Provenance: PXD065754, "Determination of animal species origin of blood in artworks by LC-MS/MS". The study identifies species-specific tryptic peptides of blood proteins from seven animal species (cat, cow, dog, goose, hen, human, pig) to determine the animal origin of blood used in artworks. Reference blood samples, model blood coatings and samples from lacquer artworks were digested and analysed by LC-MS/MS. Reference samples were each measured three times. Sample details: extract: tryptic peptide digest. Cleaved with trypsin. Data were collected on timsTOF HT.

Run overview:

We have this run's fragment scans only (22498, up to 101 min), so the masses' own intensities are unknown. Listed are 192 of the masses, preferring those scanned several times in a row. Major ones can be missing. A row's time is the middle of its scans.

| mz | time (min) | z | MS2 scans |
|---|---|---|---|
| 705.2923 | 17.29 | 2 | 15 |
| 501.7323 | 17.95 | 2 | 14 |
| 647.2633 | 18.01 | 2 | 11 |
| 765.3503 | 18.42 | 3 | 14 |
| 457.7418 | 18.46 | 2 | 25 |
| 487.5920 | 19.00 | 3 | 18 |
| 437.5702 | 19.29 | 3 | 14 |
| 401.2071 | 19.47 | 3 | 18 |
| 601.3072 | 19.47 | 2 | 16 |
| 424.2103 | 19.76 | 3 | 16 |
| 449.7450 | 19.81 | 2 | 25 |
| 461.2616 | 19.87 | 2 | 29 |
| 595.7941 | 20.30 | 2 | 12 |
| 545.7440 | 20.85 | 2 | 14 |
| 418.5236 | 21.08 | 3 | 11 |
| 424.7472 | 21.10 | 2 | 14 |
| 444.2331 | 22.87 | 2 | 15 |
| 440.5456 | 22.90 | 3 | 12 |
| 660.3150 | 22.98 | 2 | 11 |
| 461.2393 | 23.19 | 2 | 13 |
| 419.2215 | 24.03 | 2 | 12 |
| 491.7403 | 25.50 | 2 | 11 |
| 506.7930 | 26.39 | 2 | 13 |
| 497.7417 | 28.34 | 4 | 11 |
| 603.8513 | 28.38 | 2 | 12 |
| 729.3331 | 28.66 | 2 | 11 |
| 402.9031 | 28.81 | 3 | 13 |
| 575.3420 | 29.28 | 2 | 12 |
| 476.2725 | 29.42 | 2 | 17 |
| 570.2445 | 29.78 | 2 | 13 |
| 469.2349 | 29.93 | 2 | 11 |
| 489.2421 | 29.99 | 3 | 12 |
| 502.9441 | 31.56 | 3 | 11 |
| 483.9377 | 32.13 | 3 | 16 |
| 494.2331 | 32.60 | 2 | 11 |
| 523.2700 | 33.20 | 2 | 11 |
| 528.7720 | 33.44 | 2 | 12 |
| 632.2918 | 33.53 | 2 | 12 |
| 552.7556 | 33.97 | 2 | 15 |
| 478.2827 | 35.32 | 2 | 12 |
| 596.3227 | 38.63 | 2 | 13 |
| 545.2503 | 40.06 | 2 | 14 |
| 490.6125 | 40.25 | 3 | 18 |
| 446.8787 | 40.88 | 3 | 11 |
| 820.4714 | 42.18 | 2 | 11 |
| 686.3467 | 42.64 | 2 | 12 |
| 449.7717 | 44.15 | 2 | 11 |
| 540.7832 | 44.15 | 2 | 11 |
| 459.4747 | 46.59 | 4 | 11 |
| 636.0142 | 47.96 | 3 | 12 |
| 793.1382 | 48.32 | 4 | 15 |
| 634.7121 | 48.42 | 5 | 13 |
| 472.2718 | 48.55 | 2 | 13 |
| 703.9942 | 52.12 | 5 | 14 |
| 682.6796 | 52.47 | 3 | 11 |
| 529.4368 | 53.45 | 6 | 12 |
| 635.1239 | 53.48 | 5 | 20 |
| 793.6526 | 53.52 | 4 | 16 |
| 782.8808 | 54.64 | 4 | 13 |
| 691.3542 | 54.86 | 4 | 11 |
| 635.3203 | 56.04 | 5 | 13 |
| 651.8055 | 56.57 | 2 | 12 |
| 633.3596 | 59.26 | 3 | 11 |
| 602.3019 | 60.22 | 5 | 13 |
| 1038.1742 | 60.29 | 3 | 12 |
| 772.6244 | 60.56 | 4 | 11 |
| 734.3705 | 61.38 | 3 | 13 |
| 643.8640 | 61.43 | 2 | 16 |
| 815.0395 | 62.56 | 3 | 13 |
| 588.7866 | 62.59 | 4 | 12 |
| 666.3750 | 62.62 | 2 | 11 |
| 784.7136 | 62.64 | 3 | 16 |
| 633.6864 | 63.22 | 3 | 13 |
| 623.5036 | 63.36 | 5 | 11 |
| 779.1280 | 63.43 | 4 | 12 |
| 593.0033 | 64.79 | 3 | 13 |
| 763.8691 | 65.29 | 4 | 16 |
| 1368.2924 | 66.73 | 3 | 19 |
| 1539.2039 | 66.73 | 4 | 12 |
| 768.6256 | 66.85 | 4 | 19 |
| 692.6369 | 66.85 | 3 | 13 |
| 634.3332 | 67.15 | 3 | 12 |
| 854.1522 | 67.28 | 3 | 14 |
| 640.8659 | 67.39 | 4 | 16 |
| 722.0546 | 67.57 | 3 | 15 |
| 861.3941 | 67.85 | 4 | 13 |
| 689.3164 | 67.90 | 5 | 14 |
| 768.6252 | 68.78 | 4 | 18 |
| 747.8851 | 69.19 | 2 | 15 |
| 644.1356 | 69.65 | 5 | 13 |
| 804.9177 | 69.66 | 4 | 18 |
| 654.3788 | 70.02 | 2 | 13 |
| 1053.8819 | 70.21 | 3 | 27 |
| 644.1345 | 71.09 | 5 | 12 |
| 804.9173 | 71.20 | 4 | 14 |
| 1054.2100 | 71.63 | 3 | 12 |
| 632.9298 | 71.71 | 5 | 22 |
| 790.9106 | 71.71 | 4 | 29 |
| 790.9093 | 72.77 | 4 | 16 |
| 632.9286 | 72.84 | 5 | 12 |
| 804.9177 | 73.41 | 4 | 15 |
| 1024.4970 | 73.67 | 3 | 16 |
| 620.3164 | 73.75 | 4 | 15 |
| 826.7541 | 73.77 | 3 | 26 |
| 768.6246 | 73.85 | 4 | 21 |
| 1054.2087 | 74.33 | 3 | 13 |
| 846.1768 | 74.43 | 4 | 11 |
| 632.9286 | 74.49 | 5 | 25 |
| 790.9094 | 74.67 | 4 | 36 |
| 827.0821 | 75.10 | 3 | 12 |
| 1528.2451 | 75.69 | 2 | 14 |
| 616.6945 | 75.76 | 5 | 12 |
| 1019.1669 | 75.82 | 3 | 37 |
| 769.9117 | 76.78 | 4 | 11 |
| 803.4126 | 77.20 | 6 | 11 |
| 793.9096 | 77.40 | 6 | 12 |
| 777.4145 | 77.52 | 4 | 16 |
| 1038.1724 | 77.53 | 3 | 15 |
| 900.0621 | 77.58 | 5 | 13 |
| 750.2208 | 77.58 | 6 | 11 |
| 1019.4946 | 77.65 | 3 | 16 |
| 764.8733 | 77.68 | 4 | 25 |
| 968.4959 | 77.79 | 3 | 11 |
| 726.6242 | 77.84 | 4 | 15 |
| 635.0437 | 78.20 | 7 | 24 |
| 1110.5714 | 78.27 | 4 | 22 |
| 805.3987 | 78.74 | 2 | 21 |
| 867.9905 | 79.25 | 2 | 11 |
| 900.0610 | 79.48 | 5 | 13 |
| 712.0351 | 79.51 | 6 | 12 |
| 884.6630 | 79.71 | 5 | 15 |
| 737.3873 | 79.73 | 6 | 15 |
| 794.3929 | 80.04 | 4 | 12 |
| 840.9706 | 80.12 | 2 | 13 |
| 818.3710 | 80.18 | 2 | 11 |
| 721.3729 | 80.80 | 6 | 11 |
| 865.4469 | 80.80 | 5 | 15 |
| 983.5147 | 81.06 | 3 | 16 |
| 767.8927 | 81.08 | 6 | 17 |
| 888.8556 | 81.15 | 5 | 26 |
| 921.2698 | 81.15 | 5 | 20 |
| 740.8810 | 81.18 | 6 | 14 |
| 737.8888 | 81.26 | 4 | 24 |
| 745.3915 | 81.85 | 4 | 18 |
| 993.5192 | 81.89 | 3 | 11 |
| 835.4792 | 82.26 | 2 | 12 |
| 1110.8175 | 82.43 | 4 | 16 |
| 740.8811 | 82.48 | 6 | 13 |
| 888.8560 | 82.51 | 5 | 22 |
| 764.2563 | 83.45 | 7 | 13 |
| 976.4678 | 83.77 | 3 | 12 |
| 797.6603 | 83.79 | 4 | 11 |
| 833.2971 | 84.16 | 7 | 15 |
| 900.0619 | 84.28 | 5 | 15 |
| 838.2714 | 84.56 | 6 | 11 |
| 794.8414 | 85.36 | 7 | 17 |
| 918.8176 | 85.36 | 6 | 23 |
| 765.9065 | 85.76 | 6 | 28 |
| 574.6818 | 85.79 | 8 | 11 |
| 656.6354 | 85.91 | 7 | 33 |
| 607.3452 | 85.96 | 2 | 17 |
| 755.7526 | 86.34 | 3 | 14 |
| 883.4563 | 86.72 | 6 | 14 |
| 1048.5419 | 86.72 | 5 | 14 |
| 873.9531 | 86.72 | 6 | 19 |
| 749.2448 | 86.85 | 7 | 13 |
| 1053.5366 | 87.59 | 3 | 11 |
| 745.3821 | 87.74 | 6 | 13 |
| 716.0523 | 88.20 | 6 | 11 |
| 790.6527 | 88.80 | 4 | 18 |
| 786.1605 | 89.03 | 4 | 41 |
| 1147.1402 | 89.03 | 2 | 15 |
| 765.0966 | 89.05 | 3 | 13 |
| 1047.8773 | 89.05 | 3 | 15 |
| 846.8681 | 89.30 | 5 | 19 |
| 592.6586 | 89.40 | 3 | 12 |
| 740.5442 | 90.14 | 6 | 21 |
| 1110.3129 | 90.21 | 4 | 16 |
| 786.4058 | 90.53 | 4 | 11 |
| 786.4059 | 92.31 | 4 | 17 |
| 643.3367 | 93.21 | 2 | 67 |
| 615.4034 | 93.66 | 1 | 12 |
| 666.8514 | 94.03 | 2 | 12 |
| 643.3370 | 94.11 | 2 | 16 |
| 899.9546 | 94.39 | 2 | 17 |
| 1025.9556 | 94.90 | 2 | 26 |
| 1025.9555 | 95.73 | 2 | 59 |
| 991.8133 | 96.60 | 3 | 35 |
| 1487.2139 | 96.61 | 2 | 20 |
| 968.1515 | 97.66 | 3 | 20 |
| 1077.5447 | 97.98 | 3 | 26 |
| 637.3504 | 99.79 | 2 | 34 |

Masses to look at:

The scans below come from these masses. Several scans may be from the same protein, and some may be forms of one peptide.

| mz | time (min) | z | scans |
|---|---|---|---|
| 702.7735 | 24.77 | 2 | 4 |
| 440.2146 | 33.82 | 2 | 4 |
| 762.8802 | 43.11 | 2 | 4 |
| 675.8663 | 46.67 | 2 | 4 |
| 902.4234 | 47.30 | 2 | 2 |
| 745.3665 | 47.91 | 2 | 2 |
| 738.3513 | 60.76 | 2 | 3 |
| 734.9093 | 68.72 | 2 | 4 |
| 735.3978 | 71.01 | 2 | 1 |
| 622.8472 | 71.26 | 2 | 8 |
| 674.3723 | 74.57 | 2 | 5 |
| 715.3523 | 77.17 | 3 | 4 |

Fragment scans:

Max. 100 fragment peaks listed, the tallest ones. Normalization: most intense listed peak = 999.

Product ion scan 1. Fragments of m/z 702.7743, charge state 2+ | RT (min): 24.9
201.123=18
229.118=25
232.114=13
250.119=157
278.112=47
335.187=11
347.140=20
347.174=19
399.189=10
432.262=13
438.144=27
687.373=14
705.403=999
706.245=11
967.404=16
Candidate: NYC(cam)VDC(cam)EETSK
Assignment confidence: probable
Source protein: Spectrin beta chain (SPTB, A0ABI8ABE0)
Marked peaks:
a2: 250.119
b2: 278.112
b3: 438.144
y8: 967.404
y3: 335.187

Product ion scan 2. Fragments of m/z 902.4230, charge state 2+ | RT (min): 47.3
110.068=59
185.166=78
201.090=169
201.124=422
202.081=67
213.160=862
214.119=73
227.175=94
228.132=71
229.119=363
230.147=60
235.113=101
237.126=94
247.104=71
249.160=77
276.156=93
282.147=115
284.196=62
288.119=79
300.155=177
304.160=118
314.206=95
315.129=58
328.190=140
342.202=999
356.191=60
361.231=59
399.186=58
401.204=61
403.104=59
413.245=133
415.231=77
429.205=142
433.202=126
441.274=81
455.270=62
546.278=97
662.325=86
Candidate: LVEVAEVDC(cam)QDIEER
Assignment confidence: probable
Source protein: Spectrin beta chain (SPTB, A0ABI8ABE0)
Marked peaks:
b3: 342.202
b2: 213.160
internal VE-CO: 201.124
internal VE: 229.119
internal EVA: 300.155
y3: 433.202
y2: 304.160
internal EVA-H2O: 282.147
y4: 546.278
a3: 314.206
b4: 441.274
a2: 185.166

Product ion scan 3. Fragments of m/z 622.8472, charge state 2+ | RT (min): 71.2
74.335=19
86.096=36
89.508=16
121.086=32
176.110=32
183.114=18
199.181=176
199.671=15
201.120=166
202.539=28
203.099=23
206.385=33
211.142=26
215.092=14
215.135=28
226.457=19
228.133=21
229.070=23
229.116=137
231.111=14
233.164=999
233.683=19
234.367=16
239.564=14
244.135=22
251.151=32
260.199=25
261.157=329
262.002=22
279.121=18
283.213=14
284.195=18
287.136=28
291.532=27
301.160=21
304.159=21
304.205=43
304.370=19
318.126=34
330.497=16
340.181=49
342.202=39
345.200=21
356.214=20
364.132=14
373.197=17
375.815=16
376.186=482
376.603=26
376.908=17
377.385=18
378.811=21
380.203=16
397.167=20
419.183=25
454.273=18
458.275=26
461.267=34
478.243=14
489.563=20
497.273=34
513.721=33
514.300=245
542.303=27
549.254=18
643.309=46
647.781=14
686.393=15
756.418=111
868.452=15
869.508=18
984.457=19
Candidate: FLDLLEPLER
Assignment confidence: probable
Source protein: Spectrin beta chain (SPTB, A0ABI8ABE0)
Marked peaks:
a2: 233.164
b3: 376.186
b2: 261.157
y4: 514.300
internal LD: 229.116
y6: 756.418
internal LDL: 342.202
Imm-L/I: 86.096
y4-NH3: 497.273
y2-NH3: 287.136
internal PL: 211.142
y2: 304.159
internal LLE: 356.214
y7: 869.508

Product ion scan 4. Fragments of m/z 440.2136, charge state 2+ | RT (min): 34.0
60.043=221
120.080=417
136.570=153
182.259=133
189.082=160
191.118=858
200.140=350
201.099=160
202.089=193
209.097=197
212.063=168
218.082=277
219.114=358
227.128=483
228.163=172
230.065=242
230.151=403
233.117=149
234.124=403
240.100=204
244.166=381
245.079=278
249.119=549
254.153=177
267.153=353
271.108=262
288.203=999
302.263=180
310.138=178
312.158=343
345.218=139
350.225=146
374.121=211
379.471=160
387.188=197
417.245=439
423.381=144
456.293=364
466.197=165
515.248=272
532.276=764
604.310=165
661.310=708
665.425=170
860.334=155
Candidate: AFEDELR
Assignment confidence: favoured
Source protein: Spectrin beta chain (SPTB, A0ABI8ABE0), if the peptide is right
Marked peaks:
y2: 288.203
a2: 191.118
y4: 532.276
y5: 661.310
y3: 417.245
Imm-F: 120.080
b2: 219.114
y4-NH3: 515.248
internal EDE: 374.121
b2-H2O: 201.099

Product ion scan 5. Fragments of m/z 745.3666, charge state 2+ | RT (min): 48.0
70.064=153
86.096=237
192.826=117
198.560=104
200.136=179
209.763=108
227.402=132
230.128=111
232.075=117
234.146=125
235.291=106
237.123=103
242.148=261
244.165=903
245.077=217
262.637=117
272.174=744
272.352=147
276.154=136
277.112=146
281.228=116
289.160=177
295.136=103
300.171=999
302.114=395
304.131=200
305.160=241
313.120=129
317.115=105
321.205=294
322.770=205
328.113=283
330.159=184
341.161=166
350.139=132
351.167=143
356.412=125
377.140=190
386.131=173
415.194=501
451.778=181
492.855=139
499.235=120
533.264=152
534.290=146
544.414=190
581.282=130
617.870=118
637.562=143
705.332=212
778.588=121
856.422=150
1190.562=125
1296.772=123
Candidate: LWDELQATTQER
Assignment confidence: probable
Source protein: Spectrin beta chain (SPTB, A0ABI8ABE0)
Marked peaks:
b2: 300.171
a2: 272.174
b3: 415.194
Imm-L/I: 86.096
y4: 533.264
b7: 856.422
y10: 1190.562

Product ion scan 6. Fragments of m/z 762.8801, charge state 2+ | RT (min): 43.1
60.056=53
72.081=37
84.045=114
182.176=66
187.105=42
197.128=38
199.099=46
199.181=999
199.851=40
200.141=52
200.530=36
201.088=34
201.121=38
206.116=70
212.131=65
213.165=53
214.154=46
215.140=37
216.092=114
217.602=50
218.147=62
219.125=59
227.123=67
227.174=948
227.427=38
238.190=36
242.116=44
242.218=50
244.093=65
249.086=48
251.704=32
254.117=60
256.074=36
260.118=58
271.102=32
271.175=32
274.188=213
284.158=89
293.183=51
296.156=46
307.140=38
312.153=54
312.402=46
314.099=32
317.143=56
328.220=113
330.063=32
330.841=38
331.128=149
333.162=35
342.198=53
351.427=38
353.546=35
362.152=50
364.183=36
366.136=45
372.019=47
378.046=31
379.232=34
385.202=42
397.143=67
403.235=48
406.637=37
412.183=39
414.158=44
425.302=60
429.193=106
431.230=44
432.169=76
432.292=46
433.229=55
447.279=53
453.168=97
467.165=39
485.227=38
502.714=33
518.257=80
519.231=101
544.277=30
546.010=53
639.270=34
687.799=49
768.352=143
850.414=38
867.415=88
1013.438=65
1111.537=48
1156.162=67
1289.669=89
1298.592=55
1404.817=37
Candidate: LLTSQDVSYDEVR
Assignment confidence: secure
Source protein: Spectrin beta chain (SPTB, A0ABI8ABE0)
Marked peaks:
a2: 199.181
b2: 227.174
y2: 274.188
y6: 768.352
Imm-E-H2O: 84.045
b3: 328.220
y7: 867.415
y4: 518.257
internal TSQD: 432.169
internal TSQ: 317.143
y11: 1298.592
y3: 403.235
Imm-V: 72.081

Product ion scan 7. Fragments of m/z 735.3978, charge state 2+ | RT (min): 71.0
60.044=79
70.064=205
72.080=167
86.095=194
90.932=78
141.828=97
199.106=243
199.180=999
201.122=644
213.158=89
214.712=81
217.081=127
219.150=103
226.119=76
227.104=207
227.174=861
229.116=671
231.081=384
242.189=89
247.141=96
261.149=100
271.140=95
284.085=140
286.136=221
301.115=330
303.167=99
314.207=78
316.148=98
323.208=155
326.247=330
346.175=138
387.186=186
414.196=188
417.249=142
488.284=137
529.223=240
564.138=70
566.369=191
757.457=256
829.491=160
Candidate: DLGQDLAGVIAIQ(deam)R
Assignment confidence: probable
Source protein: Spectrin beta chain (SPTB, A0ABI8ABE0)
Marked peaks:
b2: 229.116
a2: 201.122
internal GQD: 301.115
y7: 757.457
b5: 529.223
b3: 286.136
Imm-L/I: 86.095
b4: 414.196
Imm-V: 72.080
y3: 417.249
y4: 488.284

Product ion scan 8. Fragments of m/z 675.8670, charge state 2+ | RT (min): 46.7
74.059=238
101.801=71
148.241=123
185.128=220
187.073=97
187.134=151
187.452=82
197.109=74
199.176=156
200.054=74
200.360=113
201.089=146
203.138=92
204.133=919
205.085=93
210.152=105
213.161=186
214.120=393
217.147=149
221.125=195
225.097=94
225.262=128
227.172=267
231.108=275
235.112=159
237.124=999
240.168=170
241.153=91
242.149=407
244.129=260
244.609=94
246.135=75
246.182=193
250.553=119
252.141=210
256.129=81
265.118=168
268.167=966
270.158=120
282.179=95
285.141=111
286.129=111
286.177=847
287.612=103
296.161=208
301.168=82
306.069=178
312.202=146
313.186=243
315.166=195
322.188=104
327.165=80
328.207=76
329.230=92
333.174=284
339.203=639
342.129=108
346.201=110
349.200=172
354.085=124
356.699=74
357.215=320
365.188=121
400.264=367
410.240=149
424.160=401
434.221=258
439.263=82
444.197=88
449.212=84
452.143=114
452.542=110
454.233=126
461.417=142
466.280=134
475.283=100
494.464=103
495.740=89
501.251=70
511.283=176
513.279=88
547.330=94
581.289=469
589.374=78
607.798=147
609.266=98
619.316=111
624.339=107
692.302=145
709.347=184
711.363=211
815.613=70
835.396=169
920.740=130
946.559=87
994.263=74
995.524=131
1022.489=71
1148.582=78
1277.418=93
Candidate: AITAATLQFTEGK
Assignment confidence: secure
Source protein: Spectrin beta chain (SPTB, A0ABI8ABE0)
Marked peaks:
b3-H2O: 268.167
y2: 204.133
b3: 286.177
b4-H2O: 339.203
y5: 581.289
b4: 357.215
y3: 333.174
internal TAA: 244.129
y4: 434.221
Imm-T: 74.059
b2: 185.128
y3-H2O: 315.166
y6: 709.347
b6-H2O: 511.283
b5-H2O: 410.240
y11-H2O: 1148.582

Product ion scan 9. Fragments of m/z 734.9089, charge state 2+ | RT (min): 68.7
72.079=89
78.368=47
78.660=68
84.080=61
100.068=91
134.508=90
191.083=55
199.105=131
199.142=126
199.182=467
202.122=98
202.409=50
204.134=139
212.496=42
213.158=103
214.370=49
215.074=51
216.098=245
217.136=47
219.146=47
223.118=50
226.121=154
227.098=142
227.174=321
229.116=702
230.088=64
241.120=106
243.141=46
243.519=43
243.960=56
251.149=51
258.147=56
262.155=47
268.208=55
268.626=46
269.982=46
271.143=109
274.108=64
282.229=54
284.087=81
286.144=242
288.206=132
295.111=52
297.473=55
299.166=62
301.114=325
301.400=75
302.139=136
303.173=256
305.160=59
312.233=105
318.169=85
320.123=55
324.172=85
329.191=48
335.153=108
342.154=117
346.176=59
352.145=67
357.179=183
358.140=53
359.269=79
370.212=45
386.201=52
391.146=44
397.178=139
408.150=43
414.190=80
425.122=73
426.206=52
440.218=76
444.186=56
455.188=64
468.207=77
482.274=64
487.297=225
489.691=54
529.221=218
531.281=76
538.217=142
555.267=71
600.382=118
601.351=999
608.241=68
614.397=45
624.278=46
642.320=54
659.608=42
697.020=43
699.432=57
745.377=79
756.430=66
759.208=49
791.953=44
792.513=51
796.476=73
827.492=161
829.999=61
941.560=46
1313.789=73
Relative to scan 7, the neutral mass is about 0.98 Da lighter. Recurring here: that scan's b2, b3 and b5. Moved by the same mass: scan 7's y4 to 487.297.
Candidate: DLGQDLAGVIAIQR
Assignment confidence: secure
Source protein: Spectrin beta chain (SPTB, A0ABI8ABE0)
Marked peaks:
b2: 229.116
y2: 303.173
b3: 286.144
y4: 487.297
b5: 529.221
b4-NH3: 397.178
y5: 600.382
Imm-V: 72.079
a3: 258.147
b6: 642.320

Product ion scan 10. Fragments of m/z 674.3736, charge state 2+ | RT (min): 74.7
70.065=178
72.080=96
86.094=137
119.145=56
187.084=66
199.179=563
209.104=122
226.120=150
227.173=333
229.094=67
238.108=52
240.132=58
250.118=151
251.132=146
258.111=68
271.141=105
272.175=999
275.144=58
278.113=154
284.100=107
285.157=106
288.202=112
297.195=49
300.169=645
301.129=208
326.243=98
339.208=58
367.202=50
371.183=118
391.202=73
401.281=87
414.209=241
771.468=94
Candidate: LWNYLQELLR
Assignment confidence: secure
Source protein: Spectrin beta chain (SPTB, A0ABI8ABE0)
Marked peaks:
a2: 272.175
b2: 300.169
internal LL-CO: 199.179
internal LL: 227.173
b3: 414.209
internal WN: 301.129
internal NY: 278.113
internal NY-CO: 250.118
Imm-L/I: 86.094
y2: 288.202
y6: 771.468
y3: 401.281

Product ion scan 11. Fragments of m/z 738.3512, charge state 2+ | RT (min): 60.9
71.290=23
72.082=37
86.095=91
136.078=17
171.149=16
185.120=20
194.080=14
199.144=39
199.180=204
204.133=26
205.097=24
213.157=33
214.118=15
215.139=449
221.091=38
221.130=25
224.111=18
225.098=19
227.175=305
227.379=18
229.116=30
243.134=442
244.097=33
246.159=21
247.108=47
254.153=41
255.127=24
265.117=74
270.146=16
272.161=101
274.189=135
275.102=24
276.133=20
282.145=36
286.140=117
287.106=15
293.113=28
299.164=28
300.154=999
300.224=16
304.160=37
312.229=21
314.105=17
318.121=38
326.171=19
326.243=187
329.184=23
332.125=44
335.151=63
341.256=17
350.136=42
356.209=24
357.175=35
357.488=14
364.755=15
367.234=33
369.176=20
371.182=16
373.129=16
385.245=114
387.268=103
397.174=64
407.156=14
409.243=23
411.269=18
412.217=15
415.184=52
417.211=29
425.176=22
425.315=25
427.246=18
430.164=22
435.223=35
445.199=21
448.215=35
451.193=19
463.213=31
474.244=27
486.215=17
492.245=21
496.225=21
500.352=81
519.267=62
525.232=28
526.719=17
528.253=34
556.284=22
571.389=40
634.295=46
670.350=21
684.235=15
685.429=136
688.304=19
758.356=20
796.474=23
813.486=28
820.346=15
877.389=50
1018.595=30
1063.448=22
Candidate: LEGLDAGWDALC(cam)R
Assignment confidence: secure
Source protein: Spectrin beta chain (SPTB, A0ABI8ABE0)
Marked peaks:
b3: 300.154
a2: 215.139
b2: 243.134
internal GLD: 286.140
a3: 272.161
Imm-L/I: 86.095
y2: 335.151
y4: 519.267
y7: 877.389
y5: 634.295
y2-NH3: 318.121
b3-H2O: 282.145
internal GLDA: 357.175
internal LD: 229.116
y9: 1063.448

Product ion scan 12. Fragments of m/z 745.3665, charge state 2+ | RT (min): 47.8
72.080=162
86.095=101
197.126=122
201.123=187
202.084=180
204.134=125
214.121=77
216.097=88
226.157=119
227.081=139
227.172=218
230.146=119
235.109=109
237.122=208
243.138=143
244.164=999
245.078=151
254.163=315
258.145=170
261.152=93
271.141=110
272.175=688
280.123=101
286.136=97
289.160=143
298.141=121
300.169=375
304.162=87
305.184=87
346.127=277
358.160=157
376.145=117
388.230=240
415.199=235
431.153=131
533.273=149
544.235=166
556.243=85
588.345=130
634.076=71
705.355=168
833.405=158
The same precursor as scan 5 and at about the same time. Shared peaks include that scan's b2, b3 and y4.
Candidate: LWDELQATTQER
Assignment confidence: secure
Source protein: Spectrin beta chain (SPTB, A0ABI8ABE0)
Marked peaks:
a2: 272.175
b2: 300.169
b3: 415.199
y6: 705.355
b4: 544.235
y7: 833.405
internal DEL: 358.160
y4: 533.273
Imm-L/I: 86.095
y2: 304.162

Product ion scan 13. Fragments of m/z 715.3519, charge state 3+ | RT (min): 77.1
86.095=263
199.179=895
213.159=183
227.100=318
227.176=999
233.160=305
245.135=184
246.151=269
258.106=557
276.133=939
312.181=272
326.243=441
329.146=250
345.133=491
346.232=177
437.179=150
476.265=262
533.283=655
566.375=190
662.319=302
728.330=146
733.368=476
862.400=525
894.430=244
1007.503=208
Candidate: GLDTHLEQIFQEAEGMVAR
Assignment confidence: probable
Source protein: Spectrin beta chain (SPTB, A0ABI8ABE0)
Marked peaks:
y5: 533.283
internal AEG: 258.106
y8: 862.400
y7: 733.368
y6: 662.319
y2: 246.151
Imm-L/I: 86.095
y4: 476.265
internal QEA: 329.146
b8: 894.430
b9: 1007.503

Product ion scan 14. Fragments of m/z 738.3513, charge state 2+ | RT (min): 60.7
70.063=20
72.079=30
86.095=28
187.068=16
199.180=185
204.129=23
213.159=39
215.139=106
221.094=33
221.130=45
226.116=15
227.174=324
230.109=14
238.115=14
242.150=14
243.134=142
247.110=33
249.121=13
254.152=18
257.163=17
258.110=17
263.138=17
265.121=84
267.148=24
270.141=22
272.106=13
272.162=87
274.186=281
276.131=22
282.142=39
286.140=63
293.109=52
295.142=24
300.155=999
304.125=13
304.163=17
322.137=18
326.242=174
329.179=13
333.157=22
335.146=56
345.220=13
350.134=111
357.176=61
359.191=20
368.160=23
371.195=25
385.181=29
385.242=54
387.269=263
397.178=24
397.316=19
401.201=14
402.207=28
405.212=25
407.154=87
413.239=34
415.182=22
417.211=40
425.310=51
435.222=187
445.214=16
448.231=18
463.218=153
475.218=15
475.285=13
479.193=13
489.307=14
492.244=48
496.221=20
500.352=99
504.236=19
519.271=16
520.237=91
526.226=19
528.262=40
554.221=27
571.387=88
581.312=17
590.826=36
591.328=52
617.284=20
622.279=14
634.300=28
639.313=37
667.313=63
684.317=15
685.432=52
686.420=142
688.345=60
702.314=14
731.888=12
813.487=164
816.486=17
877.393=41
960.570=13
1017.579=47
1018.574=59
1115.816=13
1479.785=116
The same precursor as scan 11 and at about the same time. Shared peaks include scan 11's b2, b3, y2, y4, y5 and y7.
Candidate: LEGLDAGWDALC(cam)R
Assignment confidence: secure
Source protein: Spectrin beta chain (SPTB, A0ABI8ABE0)
Marked peaks:
b3: 300.155
b2: 243.134
a2: 215.139
a3: 272.162
internal GLD: 286.140
internal GLDA: 357.176
y2: 335.146
a4: 385.242
y7: 877.393
b5: 528.262
b3-H2O: 282.142
b4: 413.239
y5: 634.300
Imm-L/I: 86.095
internal EGLD: 415.182
y11^2: 617.284
y3: 448.231
y4: 519.271

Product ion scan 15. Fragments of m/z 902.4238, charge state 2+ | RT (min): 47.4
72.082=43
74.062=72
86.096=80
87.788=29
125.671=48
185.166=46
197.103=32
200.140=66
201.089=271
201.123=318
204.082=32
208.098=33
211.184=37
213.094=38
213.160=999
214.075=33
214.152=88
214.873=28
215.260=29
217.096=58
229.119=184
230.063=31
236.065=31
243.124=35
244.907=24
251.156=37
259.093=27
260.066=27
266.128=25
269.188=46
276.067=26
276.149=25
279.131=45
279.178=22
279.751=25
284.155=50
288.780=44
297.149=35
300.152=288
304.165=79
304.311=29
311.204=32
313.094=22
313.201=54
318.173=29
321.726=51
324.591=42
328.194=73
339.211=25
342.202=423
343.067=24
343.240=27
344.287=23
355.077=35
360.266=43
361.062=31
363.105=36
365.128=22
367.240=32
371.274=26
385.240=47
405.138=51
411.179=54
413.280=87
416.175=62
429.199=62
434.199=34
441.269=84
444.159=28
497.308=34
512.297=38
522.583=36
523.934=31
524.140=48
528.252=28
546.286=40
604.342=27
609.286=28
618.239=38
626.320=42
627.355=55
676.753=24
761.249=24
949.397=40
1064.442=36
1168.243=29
The same precursor as scan 2 and at about the same time. Recurring here: that scan's b2, b3, b4, y2 and y4.
Candidate: LVEVAEVDC(cam)QDIEER
Assignment confidence: secure
Source protein: Spectrin beta chain (SPTB, A0ABI8ABE0)
Marked peaks:
b2: 213.160
b3: 342.202
internal EVA: 300.152
b4: 441.269
Imm-L/I: 86.096
y2: 304.165
internal EVAE: 429.199
y3-NH3: 416.175
a2: 185.166
Imm-V: 72.082
y4: 546.286
y7: 949.397
y8: 1064.442

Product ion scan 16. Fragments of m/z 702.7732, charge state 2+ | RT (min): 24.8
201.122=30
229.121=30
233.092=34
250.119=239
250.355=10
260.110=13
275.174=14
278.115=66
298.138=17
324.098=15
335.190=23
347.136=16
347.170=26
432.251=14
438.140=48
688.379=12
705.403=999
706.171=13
The same precursor as scan 1 and at about the same time. Shared peaks include scan 1's b2, b3 and y3.
Candidate: NYC(cam)VDC(cam)EETSK
Assignment confidence: probable
Source protein: Spectrin beta chain (SPTB, A0ABI8ABE0)
Marked peaks:
a2: 250.119
b2: 278.115
b3: 438.140
y3: 335.190

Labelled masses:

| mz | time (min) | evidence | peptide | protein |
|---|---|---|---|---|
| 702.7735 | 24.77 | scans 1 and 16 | NYC(cam)VDC(cam)EETSK | SPTB |
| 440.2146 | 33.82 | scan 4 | AFEDELR (uncertain) | SPTB, if the peptide is right |
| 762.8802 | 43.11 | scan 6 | LLTSQDVSYDEVR | SPTB |
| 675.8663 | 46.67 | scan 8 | AITAATLQFTEGK | SPTB |
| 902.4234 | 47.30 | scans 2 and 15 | LVEVAEVDC(cam)QDIEER | SPTB |
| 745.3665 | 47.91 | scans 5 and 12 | LWDELQATTQER | SPTB |
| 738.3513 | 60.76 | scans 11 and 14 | LEGLDAGWDALC(cam)R | SPTB |
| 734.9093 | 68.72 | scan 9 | DLGQDLAGVIAIQR | SPTB |
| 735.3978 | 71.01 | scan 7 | DLGQDLAGVIAIQ(deam)R | SPTB |
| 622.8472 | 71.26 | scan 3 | FLDLLEPLER | SPTB |
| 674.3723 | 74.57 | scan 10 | LWNYLQELLR | SPTB |
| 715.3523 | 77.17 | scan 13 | GLDTHLEQIFQEAEGMVAR | SPTB |

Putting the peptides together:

- Scans 1, 2, 3, 5, 6, 7, 8, 9, 10, 11, 12, 13, 14, 15 and 16: 10 peptides of Spectrin beta chain (SPTB, A0ABI8ABE0). These scans cover residues 509-518, 586-598, 688-706, 958-968, 982-995, 1143-1155, 1294-1306, 1360-1371, 1460-1469 and 1544-1558 of its 2326 residues. Scan 4 may belong here too.